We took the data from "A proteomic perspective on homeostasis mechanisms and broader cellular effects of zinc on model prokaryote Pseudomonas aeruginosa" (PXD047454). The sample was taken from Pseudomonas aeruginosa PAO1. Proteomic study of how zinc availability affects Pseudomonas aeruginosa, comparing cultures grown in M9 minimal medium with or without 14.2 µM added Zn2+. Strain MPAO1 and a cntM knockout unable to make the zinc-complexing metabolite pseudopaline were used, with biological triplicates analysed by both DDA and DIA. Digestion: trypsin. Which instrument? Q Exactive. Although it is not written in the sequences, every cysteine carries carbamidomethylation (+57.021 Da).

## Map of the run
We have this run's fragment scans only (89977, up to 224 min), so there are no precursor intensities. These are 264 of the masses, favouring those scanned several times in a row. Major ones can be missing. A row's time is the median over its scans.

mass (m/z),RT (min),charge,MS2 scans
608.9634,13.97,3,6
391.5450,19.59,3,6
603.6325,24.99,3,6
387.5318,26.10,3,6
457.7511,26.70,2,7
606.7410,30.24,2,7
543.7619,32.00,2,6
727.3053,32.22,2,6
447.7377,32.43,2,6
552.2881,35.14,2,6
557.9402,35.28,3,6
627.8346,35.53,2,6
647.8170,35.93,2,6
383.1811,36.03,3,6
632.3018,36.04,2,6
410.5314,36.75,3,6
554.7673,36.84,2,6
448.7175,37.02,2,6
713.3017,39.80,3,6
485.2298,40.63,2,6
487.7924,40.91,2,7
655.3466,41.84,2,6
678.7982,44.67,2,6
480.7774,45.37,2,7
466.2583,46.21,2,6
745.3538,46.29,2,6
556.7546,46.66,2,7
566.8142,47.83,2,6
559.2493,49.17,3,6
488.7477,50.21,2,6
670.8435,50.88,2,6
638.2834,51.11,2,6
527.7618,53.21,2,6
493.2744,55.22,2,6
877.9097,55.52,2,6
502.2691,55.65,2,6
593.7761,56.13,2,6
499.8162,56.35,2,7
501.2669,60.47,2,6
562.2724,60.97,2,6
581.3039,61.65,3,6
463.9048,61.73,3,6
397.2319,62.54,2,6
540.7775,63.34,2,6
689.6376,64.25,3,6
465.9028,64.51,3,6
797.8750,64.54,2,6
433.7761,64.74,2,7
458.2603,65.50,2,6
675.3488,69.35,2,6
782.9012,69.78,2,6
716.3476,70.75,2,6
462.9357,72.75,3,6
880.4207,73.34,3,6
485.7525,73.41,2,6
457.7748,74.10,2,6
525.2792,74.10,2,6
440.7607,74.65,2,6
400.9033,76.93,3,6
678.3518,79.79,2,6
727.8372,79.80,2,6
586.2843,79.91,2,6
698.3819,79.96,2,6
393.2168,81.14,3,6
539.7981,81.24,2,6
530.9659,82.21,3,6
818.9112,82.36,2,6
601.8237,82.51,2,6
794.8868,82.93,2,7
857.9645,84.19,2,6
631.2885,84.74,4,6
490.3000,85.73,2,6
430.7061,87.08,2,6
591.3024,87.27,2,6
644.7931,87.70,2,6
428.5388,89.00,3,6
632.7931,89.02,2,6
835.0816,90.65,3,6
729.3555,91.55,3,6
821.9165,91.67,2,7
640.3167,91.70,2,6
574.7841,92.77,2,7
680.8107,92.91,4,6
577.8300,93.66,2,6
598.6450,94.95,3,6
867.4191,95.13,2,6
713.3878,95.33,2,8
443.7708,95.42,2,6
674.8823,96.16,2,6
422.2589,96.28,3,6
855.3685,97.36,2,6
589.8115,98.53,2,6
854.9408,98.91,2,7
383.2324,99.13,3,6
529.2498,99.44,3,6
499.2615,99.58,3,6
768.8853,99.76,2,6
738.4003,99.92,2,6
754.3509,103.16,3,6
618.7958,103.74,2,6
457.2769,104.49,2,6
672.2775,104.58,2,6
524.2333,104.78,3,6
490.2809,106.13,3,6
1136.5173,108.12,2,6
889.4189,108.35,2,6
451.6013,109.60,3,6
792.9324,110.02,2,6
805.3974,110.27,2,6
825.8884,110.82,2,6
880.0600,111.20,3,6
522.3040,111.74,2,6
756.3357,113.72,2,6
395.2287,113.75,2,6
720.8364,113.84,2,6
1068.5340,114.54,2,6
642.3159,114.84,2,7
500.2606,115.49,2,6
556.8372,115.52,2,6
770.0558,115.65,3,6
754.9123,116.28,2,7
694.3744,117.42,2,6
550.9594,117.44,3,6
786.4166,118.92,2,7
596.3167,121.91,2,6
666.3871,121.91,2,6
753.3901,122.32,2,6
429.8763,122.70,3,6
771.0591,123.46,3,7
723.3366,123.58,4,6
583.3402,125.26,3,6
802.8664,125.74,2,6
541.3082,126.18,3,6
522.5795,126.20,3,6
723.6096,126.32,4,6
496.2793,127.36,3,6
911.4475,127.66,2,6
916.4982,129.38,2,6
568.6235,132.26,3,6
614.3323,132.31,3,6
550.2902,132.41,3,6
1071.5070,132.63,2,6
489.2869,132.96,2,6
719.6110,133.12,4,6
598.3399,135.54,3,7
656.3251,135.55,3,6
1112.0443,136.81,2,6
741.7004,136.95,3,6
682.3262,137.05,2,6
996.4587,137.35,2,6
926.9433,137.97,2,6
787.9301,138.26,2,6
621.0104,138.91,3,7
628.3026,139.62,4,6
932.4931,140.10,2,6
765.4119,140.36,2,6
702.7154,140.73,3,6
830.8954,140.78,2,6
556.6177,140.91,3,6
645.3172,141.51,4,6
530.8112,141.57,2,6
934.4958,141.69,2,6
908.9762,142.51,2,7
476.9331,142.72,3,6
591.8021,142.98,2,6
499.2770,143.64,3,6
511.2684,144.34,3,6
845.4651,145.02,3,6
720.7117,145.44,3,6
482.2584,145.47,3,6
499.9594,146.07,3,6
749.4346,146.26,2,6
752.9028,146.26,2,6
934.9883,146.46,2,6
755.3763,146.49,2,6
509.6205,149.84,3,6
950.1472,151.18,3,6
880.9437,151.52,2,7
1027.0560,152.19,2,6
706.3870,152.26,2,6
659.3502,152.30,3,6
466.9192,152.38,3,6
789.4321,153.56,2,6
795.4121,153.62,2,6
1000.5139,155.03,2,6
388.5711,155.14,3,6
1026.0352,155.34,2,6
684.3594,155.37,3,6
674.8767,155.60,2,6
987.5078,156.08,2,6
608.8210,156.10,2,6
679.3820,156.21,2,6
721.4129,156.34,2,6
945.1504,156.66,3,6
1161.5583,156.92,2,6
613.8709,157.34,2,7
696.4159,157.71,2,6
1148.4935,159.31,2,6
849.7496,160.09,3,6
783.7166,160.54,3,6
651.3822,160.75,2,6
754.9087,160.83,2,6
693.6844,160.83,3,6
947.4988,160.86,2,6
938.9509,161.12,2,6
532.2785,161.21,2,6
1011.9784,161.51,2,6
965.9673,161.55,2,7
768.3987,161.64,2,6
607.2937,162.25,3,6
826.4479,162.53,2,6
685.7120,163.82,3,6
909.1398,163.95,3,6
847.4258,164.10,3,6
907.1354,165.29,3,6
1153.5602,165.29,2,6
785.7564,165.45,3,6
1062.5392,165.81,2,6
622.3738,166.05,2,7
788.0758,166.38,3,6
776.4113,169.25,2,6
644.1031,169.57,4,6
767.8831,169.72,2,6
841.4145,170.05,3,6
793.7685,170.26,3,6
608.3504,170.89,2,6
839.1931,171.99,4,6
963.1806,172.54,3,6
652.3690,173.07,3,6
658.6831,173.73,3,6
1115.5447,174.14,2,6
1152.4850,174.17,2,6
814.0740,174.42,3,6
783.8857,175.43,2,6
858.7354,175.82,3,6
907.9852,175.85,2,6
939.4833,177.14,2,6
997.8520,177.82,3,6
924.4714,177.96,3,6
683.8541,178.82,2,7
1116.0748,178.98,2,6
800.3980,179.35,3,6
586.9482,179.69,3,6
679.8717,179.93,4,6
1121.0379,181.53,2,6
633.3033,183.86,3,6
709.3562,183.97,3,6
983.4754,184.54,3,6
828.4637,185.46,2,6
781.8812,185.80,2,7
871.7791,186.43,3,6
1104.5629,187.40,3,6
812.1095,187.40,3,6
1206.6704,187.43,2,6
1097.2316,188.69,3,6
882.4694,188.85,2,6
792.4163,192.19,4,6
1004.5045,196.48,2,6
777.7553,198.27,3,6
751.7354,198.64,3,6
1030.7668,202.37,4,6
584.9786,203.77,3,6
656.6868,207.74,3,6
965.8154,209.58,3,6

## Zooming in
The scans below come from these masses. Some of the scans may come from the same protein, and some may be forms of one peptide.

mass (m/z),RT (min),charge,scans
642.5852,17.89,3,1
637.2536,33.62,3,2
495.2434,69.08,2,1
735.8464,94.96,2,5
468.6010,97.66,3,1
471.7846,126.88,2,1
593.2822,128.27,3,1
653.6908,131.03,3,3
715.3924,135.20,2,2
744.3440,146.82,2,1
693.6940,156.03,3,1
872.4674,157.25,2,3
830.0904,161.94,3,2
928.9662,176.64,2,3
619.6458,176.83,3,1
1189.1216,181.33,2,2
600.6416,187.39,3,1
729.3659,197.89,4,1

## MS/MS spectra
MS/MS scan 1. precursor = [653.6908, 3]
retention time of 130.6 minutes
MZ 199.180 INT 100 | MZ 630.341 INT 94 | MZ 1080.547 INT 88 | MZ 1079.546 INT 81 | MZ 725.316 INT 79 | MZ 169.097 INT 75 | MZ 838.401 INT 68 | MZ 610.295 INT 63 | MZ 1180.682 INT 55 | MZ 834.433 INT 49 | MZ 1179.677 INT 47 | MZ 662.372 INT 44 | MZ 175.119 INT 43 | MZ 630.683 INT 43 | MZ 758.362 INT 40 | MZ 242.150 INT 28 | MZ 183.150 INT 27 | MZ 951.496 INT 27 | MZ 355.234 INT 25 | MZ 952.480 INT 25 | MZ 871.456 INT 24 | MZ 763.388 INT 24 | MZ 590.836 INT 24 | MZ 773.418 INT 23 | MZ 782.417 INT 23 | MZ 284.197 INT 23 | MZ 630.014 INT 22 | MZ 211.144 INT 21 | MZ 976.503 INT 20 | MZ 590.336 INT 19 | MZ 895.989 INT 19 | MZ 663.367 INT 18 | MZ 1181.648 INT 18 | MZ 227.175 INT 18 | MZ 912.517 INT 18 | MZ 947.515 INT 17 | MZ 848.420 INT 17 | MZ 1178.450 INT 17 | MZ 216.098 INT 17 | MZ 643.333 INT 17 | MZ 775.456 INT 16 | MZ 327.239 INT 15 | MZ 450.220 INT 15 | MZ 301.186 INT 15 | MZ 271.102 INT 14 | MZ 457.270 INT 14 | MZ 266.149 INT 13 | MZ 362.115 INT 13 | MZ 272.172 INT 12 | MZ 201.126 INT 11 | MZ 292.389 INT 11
First choice: APPLNTDAPGLHLVLTSDK
Est. probability: 0.90
Protein: Mce/MlaD domain-containing protein (PA4689, Q9HVA6)
Fragment matches: 450.220 [y4], 662.372 [y6], 775.456 [y7], 912.517 [y8], 1179.677 [y11], 590.336 [y11 2+], 895.989 [y17 2+], 630.014 [y18 3+], 169.097 [b2], 266.149 [b3], 590.836 [y11 2+ iso1], 1180.682 [y11 iso1]

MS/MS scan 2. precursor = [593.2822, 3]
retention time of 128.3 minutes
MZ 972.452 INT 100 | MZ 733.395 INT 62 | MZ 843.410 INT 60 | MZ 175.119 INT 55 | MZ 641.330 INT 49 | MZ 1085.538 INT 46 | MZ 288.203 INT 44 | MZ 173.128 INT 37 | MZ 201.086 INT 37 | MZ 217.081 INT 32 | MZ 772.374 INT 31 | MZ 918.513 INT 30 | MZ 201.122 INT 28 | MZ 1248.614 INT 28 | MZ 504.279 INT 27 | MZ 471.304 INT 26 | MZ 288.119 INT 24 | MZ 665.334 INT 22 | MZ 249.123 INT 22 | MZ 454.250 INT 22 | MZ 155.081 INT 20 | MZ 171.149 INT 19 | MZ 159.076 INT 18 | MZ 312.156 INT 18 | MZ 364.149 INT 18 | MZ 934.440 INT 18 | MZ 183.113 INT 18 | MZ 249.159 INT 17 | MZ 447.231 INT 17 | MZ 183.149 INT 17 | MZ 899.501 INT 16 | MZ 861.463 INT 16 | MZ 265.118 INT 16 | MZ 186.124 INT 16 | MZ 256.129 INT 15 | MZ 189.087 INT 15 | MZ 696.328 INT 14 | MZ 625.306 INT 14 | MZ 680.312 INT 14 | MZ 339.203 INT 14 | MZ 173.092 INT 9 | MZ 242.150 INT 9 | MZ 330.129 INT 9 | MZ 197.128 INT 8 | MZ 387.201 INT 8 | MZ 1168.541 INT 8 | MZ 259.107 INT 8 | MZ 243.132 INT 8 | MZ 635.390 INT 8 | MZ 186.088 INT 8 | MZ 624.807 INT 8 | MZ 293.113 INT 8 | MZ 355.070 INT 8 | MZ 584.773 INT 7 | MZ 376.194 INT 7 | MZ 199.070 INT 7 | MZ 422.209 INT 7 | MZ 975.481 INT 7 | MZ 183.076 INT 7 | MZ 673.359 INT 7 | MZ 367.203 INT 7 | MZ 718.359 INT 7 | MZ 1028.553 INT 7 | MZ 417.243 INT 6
First choice: LSEAEYIEAMHSEIR
Est. probability: 0.90
Protein: 5-methyltetrahydropteroyltriglutamate--homocysteine methyltransferase (metE, P57703)
Fragment matches: 175.119 [y1], 288.203 [y2], 417.243 [y3], 504.279 [y4], 641.330 [y5], 772.374 [y6], 843.410 [y7], 422.209 [y7 2+], 972.452 [y8], 1085.538 [y9], 1248.614 [y10], 624.807 [y10 2+], 201.122 [b2], 680.312 [y11-H2O 2+], 183.113 [b2-H2O], 312.156 [b3-H2O], 173.128 [a2], 173.092 [internal EA-CO], 183.076 [internal EA-H2O], 189.087 [internal SE-CO], 199.070 [internal SE-H2O], 201.086 [internal EA], 217.081 [internal SE], 243.132 [internal IE], 265.118 [internal EY-CO], 288.119 [internal SEA], 293.113 [internal EY], 330.129 [internal EAE], 364.149 [internal AEY]
Probable co-eluting peptide: TGPLQLSFSETYHAAR/3 at m/z 593.30, with 159.076 [b2], 256.129 [b3], 454.250 [y4], 718.359 [y6], 934.440 [y8], 1168.541 [y10]

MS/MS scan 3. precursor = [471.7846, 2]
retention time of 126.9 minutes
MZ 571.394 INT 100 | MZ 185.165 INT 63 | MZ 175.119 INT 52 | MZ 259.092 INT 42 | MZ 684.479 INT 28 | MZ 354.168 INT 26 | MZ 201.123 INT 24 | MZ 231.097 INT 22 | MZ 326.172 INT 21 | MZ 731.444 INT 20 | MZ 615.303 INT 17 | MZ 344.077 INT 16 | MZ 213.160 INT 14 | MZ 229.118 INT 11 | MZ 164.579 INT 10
First choice: EEIVALLR
Est. probability: 0.90
Protein: 5-methyltetrahydropteroyltriglutamate--homocysteine methyltransferase (metE, P57703)
Fragment matches: 175.119 [y1], 571.394 [y5], 684.479 [y6], 259.092 [b2], 354.168 [b3-H2O], 231.097 [a2], 185.165 [internal IV-CO], 213.160 [internal IV]

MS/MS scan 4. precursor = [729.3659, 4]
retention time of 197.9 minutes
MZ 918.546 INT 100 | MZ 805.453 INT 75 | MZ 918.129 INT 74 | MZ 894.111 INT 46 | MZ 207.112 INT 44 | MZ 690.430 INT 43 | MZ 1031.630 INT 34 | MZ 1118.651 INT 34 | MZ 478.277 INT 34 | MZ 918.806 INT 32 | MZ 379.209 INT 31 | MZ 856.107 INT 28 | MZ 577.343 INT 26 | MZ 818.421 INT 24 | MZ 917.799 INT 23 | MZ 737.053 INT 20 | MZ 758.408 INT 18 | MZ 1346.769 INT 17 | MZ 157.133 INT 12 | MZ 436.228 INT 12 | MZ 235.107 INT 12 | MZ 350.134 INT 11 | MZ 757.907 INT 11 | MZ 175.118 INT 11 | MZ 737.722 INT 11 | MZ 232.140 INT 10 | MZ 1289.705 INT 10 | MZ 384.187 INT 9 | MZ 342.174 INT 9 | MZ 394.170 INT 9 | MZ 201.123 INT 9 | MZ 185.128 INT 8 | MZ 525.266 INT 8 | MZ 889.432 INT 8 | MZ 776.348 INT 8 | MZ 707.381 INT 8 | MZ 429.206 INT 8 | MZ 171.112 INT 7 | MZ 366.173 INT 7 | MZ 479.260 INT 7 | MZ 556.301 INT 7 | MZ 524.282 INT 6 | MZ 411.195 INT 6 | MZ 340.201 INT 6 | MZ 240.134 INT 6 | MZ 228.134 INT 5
First choice: unassigned

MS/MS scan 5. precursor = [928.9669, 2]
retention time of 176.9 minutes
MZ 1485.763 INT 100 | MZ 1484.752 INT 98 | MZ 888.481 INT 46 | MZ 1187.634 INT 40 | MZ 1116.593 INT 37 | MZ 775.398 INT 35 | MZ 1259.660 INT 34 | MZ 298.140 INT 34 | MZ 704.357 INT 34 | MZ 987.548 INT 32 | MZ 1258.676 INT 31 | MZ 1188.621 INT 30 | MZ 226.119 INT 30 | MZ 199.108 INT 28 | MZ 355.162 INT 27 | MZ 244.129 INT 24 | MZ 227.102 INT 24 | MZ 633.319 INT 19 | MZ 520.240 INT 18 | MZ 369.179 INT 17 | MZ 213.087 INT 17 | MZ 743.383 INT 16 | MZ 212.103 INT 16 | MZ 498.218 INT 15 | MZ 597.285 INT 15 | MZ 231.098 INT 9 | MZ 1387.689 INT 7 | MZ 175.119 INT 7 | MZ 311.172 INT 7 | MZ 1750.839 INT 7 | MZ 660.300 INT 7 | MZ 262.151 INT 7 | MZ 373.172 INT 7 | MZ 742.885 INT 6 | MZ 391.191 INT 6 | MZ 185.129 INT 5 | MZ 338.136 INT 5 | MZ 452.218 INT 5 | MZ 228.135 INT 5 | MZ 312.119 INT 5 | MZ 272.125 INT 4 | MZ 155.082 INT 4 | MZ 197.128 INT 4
First choice: AATEPEAAEVLAALEESR
Est. probability: 0.99
Protein: 5-methyltetrahydropteroyltriglutamate--homocysteine methyltransferase (metE, P57703)
Fragment matches: 175.119 [y1], 262.151 [y2], 391.191 [y3], 520.240 [y4], 633.319 [y5], 704.357 [y6], 775.398 [y7], 888.481 [y8], 987.548 [y9], 1116.593 [y10], 1187.634 [y11], 1258.676 [y12], 1387.689 [y13], 1484.752 [y14], 742.885 [y14 2+], 244.129 [b3], 373.172 [b4], 226.119 [b3-H2O], 355.162 [b4-H2O], 452.218 [b5-H2O], 185.129 [internal LA], 199.108 [internal EP-CO], 213.087 [internal TE-H2O], 227.102 [internal EP], 231.098 [internal TE], 272.125 [internal EAA], 298.140 [internal PEA], 369.179 [internal PEAA], 498.218 [internal PEAAE], 597.285 [internal PEAAEV], 1485.763 [y14 iso1]

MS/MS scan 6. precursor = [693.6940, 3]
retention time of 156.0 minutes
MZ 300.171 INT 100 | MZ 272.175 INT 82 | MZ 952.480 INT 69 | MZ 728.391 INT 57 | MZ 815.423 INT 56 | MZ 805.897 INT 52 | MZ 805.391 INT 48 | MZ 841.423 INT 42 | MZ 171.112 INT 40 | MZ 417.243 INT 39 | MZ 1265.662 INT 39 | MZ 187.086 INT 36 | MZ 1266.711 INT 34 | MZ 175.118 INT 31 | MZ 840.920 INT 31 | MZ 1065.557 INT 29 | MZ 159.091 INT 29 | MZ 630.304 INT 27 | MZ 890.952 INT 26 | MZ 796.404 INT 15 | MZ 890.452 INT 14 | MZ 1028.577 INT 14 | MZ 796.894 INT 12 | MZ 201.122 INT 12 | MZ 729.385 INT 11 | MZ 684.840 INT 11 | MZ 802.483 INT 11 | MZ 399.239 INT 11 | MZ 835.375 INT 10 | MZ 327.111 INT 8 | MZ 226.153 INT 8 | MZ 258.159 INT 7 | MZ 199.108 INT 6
First choice: LWVAPSCSLLHSPVDLER
Est. probability: 0.99
Protein: 5-methyltetrahydropteroyltriglutamate--homocysteine methyltransferase (metE, P57703)
Fragment matches: 175.118 [y1], 417.243 [y3], 728.391 [y6], 815.423 [y7], 952.480 [y8], 1065.557 [y9], 840.920 [y15 2+], 890.452 [y16 2+], 300.171 [b2], 399.239 [b3], 796.894 [y14-NH3 2+], 272.175 [a2], 171.112 [internal VA], 201.122 [internal SL], 159.091 [immonium W], 841.423 [y15 2+ iso1], 890.952 [y16 2+ iso1]

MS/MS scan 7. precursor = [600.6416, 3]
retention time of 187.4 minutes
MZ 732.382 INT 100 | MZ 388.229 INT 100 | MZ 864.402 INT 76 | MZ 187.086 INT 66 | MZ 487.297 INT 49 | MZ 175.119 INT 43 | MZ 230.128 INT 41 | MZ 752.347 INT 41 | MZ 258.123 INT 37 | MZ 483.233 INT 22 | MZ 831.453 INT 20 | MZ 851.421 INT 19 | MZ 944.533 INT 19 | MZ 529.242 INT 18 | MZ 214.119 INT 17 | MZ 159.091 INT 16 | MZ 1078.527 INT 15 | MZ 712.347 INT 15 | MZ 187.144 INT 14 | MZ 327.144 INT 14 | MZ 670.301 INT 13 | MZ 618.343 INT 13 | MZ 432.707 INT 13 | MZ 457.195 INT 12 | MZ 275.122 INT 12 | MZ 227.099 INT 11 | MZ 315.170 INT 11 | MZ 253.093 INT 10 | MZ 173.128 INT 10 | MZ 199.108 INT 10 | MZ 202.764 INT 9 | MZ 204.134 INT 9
First choice: AWPETEAALVNMVAAAR
Est. probability: 0.99
Protein: 5-methyltetrahydropteroyltriglutamate--homocysteine methyltransferase (metE, P57703)
Fragment matches: 175.119 [y1], 388.229 [y4], 487.297 [y5], 618.343 [y6], 732.382 [y7], 831.453 [y8], 944.533 [y9], 258.123 [b2], 230.128 [a2], 214.119 [internal VN], 457.195 [internal PETE], 159.091 [immonium W]

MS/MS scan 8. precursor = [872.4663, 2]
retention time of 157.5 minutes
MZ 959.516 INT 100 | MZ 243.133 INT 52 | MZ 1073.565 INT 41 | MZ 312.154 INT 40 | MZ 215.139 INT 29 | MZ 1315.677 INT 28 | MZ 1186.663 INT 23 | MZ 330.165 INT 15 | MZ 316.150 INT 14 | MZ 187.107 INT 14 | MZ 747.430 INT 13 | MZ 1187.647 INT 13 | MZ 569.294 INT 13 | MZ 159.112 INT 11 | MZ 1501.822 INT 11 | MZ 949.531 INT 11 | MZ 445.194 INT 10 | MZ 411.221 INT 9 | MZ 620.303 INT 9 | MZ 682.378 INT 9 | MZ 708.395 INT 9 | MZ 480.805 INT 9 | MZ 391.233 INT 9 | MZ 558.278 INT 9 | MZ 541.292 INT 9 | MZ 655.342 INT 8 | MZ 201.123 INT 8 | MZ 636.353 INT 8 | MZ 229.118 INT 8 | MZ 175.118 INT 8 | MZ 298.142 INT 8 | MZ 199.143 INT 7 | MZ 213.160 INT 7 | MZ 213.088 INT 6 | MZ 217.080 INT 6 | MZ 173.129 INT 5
First choice: IESVELNPDLSGVLMK
Est. probability: 0.99
Protein: Mce/MlaD domain-containing protein (PA4689, Q9HVA6)
Fragment matches: 391.233 [y3], 747.430 [y7], 959.516 [y9], 1073.565 [y10], 1186.663 [y11], 1315.677 [y12], 1501.822 [y14], 243.133 [b2], 330.165 [b3], 558.278 [b5], 312.154 [b3-H2O], 411.221 [b4-H2O], 215.139 [a2], 159.112 [internal SV-CO], 173.129 [internal LS-CO], 187.107 [internal SV], 201.123 [internal LS], 213.088 [internal PD], 213.160 [internal VL], 217.080 [internal ES], 229.118 [internal VE], 316.150 [internal ESV], 445.194 [internal ESVE], 569.294 [internal PDLSGV]

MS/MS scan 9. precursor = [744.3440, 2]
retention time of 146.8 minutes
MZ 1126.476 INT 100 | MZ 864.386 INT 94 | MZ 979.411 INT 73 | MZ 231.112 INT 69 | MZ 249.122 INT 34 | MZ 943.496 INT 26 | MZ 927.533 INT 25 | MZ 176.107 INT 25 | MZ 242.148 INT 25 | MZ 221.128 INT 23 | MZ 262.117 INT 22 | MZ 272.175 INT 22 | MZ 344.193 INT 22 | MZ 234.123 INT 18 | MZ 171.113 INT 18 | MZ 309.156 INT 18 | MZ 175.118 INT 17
First choice: FTLFDSEEAAMAR
Est. probability: 0.90
Protein: Mce/MlaD domain-containing protein (PA4689, Q9HVA6)
Fragment matches: 175.118 [y1], 864.386 [y8], 979.411 [y9], 1126.476 [y10], 249.122 [b2], 231.112 [b2-H2O], 344.193 [b3-H2O], 221.128 [a2]

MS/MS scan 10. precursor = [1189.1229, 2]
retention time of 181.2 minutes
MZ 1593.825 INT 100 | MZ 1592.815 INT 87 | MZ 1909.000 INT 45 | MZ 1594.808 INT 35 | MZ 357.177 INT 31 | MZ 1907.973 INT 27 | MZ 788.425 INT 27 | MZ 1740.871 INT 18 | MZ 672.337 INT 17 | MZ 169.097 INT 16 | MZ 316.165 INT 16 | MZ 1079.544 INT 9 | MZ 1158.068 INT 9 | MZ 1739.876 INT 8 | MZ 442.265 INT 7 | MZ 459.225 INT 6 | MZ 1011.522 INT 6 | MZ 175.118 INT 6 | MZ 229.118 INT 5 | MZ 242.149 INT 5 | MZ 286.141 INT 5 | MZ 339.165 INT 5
First choice: AGLDLPAFPTTTIGSFPQTSSIR
Est. probability: 0.90
Protein: 5-methyltetrahydropteroyltriglutamate--homocysteine methyltransferase (metE, P57703)
Fragment matches: 175.118 [y1], 788.425 [y7], 1079.544 [y10], 1592.815 [y15], 1739.876 [y16], 1907.973 [y18], 242.149 [b3], 357.177 [b4], 339.165 [b4-H2O], 169.097 [internal PA], 229.118 [internal LD], 286.141 [internal GLD], 316.165 [internal PAF], 1593.825 [y15 iso1]

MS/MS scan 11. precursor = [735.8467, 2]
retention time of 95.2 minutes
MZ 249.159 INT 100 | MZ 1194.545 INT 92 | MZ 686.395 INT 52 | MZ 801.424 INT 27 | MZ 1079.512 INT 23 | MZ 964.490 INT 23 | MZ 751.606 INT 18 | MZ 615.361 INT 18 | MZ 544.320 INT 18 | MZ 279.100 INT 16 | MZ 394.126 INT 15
First choice: LYDDYDAAQAGLR
Est. probability: 0.99
Protein: Mce/MlaD domain-containing protein (PA4689, Q9HVA6)
Fragment matches: 544.320 [y5], 615.361 [y6], 686.395 [y7], 801.424 [y8], 964.490 [y9], 1079.512 [y10], 1194.545 [y11], 249.159 [a2], 279.100 [internal YD], 394.126 [internal YDD]

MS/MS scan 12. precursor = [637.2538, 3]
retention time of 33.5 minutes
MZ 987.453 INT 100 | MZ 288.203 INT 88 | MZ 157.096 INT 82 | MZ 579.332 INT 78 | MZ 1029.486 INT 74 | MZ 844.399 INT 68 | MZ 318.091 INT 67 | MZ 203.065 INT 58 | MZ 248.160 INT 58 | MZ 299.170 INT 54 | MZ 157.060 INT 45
First choice: GVSDDSCCGGAHAQEMTK
Est. probability: 0.60
Protein: 5-methyltetrahydropteroyltriglutamate--homocysteine methyltransferase (metE, P57703), if the peptide is right
Fragment matches: 248.160 [y2], 844.399 [y7], 1029.486 [y10], 157.096 [b2], 318.091 [internal SDD]

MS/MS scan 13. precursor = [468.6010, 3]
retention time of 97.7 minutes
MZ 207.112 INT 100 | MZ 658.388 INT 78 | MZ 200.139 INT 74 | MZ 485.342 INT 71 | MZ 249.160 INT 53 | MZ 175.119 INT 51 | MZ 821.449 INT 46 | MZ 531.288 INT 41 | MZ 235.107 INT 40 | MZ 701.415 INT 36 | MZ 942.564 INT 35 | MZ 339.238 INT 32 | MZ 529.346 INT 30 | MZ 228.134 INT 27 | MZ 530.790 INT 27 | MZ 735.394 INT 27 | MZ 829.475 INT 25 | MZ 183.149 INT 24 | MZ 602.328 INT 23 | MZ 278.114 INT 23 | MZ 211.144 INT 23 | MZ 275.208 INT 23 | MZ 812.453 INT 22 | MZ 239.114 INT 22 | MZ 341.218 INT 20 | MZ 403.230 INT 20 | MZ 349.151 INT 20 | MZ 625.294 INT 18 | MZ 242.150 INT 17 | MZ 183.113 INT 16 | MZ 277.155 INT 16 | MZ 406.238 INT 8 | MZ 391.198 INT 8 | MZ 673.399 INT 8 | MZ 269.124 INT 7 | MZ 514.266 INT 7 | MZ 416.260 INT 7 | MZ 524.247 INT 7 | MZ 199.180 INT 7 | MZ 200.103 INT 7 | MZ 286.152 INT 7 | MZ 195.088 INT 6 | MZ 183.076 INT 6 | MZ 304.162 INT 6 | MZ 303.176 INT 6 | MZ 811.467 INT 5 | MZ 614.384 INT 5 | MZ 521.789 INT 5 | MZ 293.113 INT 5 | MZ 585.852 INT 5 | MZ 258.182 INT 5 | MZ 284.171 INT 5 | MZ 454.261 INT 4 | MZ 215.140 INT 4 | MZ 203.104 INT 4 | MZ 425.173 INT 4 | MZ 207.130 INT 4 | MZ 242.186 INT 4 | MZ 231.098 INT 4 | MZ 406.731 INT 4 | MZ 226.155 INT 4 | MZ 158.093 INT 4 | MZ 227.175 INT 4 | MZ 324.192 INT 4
First choice: AYNLLQSEPLKK
Est. probability: 0.99
Protein: 5-methyltetrahydropteroyltriglutamate--homocysteine methyltransferase (metE, P57703)
Fragment matches: 275.208 [y2], 485.342 [y4], 614.384 [y5], 701.415 [y6], 829.475 [y7], 942.564 [y8], 235.107 [b2], 349.151 [b3], 258.182 [y2-NH3], 811.467 [y7-H2O], 812.453 [y7-NH3], 406.238 [y7-H2O 2+], 406.731 [y7-NH3 2+], 207.112 [a2], 339.238 [internal PLK], 341.218 [internal NLL], 391.198 [internal YNL]
Probable co-eluting peptide: IYELLQR/2 at m/z 467.77, with 175.119 [y1], 277.155 [b2], 303.176 [y2], 416.260 [y3], 529.346 [y4], 658.388 [y5], 821.449 [y6]

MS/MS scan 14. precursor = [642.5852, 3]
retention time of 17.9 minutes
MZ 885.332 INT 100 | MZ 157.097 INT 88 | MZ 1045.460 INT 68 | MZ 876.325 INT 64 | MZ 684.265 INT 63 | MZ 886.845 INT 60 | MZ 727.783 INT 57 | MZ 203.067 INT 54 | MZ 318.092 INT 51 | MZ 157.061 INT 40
First choice: GVSDDSCCGGAHAQEM(ox)TK
Est. probability: 0.60
Protein: 5-methyltetrahydropteroyltriglutamate--homocysteine methyltransferase (metE, P57703), if the peptide is right
Fragment matches: 1045.460 [y10], 885.332 [y16 2+], 157.097 [b2], 876.325 [y16-H2O 2+], 203.067 [internal SD], 318.092 [internal SDD]

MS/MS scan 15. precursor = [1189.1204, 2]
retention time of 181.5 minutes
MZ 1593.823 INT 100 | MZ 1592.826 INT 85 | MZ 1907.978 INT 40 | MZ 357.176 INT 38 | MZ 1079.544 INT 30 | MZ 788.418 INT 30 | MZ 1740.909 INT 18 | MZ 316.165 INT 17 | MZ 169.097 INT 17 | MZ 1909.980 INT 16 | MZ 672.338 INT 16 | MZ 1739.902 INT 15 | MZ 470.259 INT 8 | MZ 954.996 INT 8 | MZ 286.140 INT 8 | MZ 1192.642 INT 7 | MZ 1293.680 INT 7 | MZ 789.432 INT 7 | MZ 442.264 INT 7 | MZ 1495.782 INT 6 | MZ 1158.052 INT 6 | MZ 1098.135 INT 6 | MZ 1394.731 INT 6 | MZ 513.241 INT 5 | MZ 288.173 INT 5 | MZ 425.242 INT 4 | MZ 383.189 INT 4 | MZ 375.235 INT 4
The same precursor as scan 10 and at about the same time. Recurring here: scan 10's b4, y7, y10, y15, y16 and y18.
First choice: AGLDLPAFPTTTIGSFPQTSSIR
Est. probability: 0.99
Protein: 5-methyltetrahydropteroyltriglutamate--homocysteine methyltransferase (metE, P57703)
Fragment matches: 375.235 [y3], 788.418 [y7], 1079.544 [y10], 1192.642 [y11], 1293.680 [y12], 1394.731 [y13], 1495.782 [y14], 1592.826 [y15], 1739.902 [y16], 1907.978 [y18], 357.176 [b4], 470.259 [b5], 442.264 [a5], 169.097 [internal PA], 286.140 [internal GLD], 316.165 [internal PAF], 1593.823 [y15 iso1], 1740.909 [y16 iso1]

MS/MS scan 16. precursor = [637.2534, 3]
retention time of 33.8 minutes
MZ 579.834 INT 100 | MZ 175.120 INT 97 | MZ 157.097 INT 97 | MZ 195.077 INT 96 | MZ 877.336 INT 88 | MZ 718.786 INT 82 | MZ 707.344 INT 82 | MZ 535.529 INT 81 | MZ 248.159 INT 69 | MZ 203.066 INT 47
First choice: GVSDDSCCGGAHAQEMTK
Est. probability: 0.60
Protein: 5-methyltetrahydropteroyltriglutamate--homocysteine methyltransferase (metE, P57703), if the peptide is right
Fragment matches: 248.159 [y2], 707.344 [y6], 718.786 [y13 2+], 877.336 [y16 2+], 157.097 [b2], 203.066 [internal SD]

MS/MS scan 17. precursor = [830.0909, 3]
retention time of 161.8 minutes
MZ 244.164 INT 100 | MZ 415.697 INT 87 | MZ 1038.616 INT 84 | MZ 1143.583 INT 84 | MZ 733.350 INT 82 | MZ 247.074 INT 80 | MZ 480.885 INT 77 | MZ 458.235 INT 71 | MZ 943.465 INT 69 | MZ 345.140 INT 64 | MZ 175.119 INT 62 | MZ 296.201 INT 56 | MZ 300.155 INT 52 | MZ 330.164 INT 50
First choice: TENLGTLVSGPYIEALPSSTPGER
Est. probability: 0.90
Protein: Mce/MlaD domain-containing protein (PA4689, Q9HVA6)
Fragment matches: 175.119 [y1], 458.235 [y4], 733.350 [y7], 415.697 [y8 2+], 345.140 [b3]

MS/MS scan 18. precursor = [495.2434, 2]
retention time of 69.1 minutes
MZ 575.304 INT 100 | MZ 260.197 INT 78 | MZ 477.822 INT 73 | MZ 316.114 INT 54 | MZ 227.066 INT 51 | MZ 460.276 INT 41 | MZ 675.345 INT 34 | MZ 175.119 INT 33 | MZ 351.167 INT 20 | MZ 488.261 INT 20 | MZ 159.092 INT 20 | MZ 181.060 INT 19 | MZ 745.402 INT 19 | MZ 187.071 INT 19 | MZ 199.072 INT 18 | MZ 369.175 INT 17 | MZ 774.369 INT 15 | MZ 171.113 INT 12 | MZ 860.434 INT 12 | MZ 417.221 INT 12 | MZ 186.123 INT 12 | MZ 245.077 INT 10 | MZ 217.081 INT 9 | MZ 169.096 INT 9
First choice: EDGLDAELK
Est. probability: 0.99
Protein: 5-methyltetrahydropteroyltriglutamate--homocysteine methyltransferase (metE, P57703)
Fragment matches: 260.197 [y2], 460.276 [y4], 575.304 [y5], 745.402 [y7], 860.434 [y8], 245.077 [b2], 227.066 [b2-H2O], 217.081 [a2], 171.113 [internal GL], 187.071 [internal DA], 316.114 [internal DAE]

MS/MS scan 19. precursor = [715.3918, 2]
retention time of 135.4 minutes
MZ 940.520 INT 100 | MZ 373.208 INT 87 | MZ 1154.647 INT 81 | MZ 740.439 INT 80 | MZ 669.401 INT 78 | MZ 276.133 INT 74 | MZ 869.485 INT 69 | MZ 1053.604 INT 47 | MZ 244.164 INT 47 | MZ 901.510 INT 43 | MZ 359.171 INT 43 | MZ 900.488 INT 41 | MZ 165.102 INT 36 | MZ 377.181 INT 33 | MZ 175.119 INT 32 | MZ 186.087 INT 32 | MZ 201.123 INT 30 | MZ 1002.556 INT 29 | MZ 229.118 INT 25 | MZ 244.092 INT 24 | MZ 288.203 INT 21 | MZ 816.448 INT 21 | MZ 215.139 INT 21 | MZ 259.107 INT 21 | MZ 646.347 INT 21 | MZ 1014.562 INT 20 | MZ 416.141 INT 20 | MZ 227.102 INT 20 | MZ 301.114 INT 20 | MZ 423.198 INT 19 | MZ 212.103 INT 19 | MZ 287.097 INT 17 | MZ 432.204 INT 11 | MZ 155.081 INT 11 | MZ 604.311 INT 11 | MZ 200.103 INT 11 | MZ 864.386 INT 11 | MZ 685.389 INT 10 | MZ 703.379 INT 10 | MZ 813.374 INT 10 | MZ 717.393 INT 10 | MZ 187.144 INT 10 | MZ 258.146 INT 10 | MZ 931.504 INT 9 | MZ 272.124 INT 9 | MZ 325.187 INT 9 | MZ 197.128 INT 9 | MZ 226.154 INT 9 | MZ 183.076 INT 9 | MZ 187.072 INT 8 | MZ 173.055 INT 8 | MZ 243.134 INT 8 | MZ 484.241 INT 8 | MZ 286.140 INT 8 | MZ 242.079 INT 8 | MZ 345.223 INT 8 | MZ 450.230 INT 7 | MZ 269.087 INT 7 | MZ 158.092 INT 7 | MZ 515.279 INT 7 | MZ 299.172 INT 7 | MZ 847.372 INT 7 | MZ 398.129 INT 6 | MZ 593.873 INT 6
First choice: FQTLAEAPNLLGR
Est. probability: 0.99
Protein: Mce/MlaD domain-containing protein (PA4689, Q9HVA6)
Fragment matches: 175.119 [y1], 345.223 [y3], 669.401 [y6], 740.439 [y7], 869.485 [y8], 940.520 [y9], 1053.604 [y10], 1154.647 [y11], 276.133 [b2], 377.181 [b3], 158.092 [y1-NH3], 259.107 [b2-NH3], 359.171 [b3-H2O], 187.144 [internal TL-CO], 197.128 [internal TL-H2O], 212.103 [internal PN], 215.139 [internal TL], 272.124 [internal AEA], 325.187 [internal PNL]

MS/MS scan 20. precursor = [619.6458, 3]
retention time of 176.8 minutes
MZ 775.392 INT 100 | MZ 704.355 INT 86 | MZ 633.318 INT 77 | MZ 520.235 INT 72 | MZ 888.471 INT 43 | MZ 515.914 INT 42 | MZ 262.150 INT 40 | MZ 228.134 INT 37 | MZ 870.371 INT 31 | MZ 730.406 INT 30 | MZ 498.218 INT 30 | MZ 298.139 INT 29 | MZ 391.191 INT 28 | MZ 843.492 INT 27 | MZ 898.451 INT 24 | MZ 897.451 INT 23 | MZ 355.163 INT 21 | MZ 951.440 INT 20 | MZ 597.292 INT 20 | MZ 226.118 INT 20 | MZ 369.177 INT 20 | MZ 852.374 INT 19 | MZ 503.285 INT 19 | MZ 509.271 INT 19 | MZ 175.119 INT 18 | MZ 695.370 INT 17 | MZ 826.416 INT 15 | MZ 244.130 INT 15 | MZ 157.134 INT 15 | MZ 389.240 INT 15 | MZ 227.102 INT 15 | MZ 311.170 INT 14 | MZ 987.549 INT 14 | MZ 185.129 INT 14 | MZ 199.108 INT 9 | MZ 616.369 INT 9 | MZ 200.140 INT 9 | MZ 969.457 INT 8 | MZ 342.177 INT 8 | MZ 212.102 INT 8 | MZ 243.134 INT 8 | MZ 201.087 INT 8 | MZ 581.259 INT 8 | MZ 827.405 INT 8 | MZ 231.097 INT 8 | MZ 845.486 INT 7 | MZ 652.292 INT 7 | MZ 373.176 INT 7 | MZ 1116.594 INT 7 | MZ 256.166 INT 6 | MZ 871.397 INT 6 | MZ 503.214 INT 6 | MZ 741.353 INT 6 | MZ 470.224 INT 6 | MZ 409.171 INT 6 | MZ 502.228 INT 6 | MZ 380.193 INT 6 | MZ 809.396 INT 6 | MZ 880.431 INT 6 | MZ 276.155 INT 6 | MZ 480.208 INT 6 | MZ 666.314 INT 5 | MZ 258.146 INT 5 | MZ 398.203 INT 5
The same neutral mass as scan 5, in a different charge state and at about the same time. Shared peaks include scan 5's y3, y4, y5, y6, y7, y8, y9 and y10.
First choice: AATEPEAAEVLAALEESR
Est. probability: 0.99
Protein: 5-methyltetrahydropteroyltriglutamate--homocysteine methyltransferase (metE, P57703)
Fragment matches: 175.119 [y1], 262.150 [y2], 391.191 [y3], 520.235 [y4], 633.318 [y5], 704.355 [y6], 775.392 [y7], 888.471 [y8], 987.549 [y9], 1116.594 [y10], 244.130 [b3], 373.176 [b4], 470.224 [b5], 741.353 [b8], 870.371 [b9], 969.457 [b10], 502.228 [y4-H2O], 503.214 [y4-NH3], 226.118 [b3-H2O], 355.163 [b4-H2O], 581.259 [b6-H2O], 652.292 [b7-H2O], 852.374 [b9-H2O], 951.440 [b10-H2O], 157.134 [internal LA-CO], 185.129 [internal LA], 199.108 [internal EP-CO], 201.087 [internal EA], 227.102 [internal EP], 231.097 [internal TE], 243.134 [internal LE], 256.166 [internal LAA], 298.139 [internal PEA], 369.177 [internal PEAA], 498.218 [internal PEAAE]
Probable co-eluting peptide: VPTPNVSMAILNLNLEK/3 at m/z 618.34, with 276.155 [y2], 389.240 [y3], 503.285 [y4], 509.271 [b5], 616.369 [y5], 695.370 [b7], 730.406 [y6], 826.416 [b8], 843.492 [y7], 897.451 [b9]

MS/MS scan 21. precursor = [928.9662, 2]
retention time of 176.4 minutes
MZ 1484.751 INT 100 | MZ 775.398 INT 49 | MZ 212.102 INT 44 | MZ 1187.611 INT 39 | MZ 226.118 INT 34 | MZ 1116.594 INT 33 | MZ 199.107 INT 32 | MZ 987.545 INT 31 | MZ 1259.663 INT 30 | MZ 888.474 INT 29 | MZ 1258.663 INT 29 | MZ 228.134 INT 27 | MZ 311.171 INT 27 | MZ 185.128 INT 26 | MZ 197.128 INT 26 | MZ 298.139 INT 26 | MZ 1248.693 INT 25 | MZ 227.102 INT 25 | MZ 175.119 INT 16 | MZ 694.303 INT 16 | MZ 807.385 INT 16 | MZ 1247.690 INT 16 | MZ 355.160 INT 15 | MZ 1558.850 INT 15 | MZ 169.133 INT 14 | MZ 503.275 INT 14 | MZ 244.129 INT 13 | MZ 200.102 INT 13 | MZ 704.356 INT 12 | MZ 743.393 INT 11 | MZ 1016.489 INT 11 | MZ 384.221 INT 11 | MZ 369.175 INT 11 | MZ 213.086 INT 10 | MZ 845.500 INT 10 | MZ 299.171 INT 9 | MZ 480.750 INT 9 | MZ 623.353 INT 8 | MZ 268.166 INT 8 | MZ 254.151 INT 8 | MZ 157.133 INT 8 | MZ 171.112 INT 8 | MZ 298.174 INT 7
The same precursor as scan 5. The peaks in common include scan 5's y6, y7, y8, y9, y10, y11, y12 and y14.
First choice: AATEPEAAEVLAALEESR
Est. probability: 0.99
Protein: 5-methyltetrahydropteroyltriglutamate--homocysteine methyltransferase (metE, P57703)
Fragment matches: 175.119 [y1], 704.356 [y6], 775.398 [y7], 888.474 [y8], 987.545 [y9], 1116.594 [y10], 1187.611 [y11], 1258.663 [y12], 1484.751 [y14], 244.129 [b3], 226.118 [b3-H2O], 355.160 [b4-H2O], 157.133 [internal LA-CO], 185.128 [internal LA], 199.107 [internal EP-CO], 227.102 [internal EP], 298.139 [internal PEA], 369.175 [internal PEAA], 1259.663 [y12 iso1]

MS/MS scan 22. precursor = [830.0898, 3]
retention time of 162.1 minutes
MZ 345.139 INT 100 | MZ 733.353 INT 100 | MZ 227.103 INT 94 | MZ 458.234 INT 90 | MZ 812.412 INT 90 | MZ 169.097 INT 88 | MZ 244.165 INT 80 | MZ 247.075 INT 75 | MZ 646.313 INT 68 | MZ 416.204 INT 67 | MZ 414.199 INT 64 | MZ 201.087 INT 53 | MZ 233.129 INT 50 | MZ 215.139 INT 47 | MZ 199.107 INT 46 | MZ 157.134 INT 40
First choice: TENLGTLVSGPYIEALPSSTPGER
Est. probability: 0.60
Protein: Mce/MlaD domain-containing protein (PA4689, Q9HVA6), if the peptide is right
Fragment matches: 646.313 [y6], 733.353 [y7], 345.139 [b3], 458.234 [b4], 414.199 [internal ENLG]

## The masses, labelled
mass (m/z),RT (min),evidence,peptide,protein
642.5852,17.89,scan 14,GVSDDSCCGGAHAQEM(ox)TK (uncertain),"metE, if the peptide is right"
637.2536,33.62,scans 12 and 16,GVSDDSCCGGAHAQEMTK (uncertain),"metE, if the peptide is right"
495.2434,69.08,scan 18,EDGLDAELK,metE
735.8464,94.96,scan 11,LYDDYDAAQAGLR,Mce/MlaD domain-containing protein (Q9HVA6)
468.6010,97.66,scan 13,AYNLLQSEPLKK,metE
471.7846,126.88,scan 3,EEIVALLR,metE
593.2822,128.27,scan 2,LSEAEYIEAMHSEIR,metE
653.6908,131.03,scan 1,APPLNTDAPGLHLVLTSDK,Mce/MlaD domain-containing protein (Q9HVA6)
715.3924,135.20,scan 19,FQTLAEAPNLLGR,Mce/MlaD domain-containing protein (Q9HVA6)
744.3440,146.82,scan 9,FTLFDSEEAAMAR,Mce/MlaD domain-containing protein (Q9HVA6)
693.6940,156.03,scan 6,LWVAPSCSLLHSPVDLER,metE
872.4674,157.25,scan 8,IESVELNPDLSGVLMK,Mce/MlaD domain-containing protein (Q9HVA6)
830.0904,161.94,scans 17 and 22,TENLGTLVSGPYIEALPSSTPGER,Mce/MlaD domain-containing protein (Q9HVA6)
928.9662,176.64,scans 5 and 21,AATEPEAAEVLAALEESR,metE
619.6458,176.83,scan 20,AATEPEAAEVLAALEESR,metE
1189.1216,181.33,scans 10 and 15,AGLDLPAFPTTTIGSFPQTSSIR,metE
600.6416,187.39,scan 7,AWPETEAALVNMVAAAR,metE
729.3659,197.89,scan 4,no label,-

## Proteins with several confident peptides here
- Scans 1, 8, 9, 11, 17 and 19: 6 peptides of Mce/MlaD domain-containing protein (PA4689, Q9HVA6). These scans cover residues 269-281, 385-403, 503-515, 545-560, 589-612 and 616-628 of its 768 residues. Scan 22 may belong here too.
- Scans 2, 3, 5, 6, 7, 10, 13, 15, 18, 20 and 21: 8 peptides of 5-methyltetrahydropteroyltriglutamate--homocysteine methyltransferase (metE, P57703). These scans cover residues 230-241, 322-348, 367-384, 428-450, 461-475, 711-718 and 741-757 of its 766 residues. Scans 12, 14 and 16 may belong here too.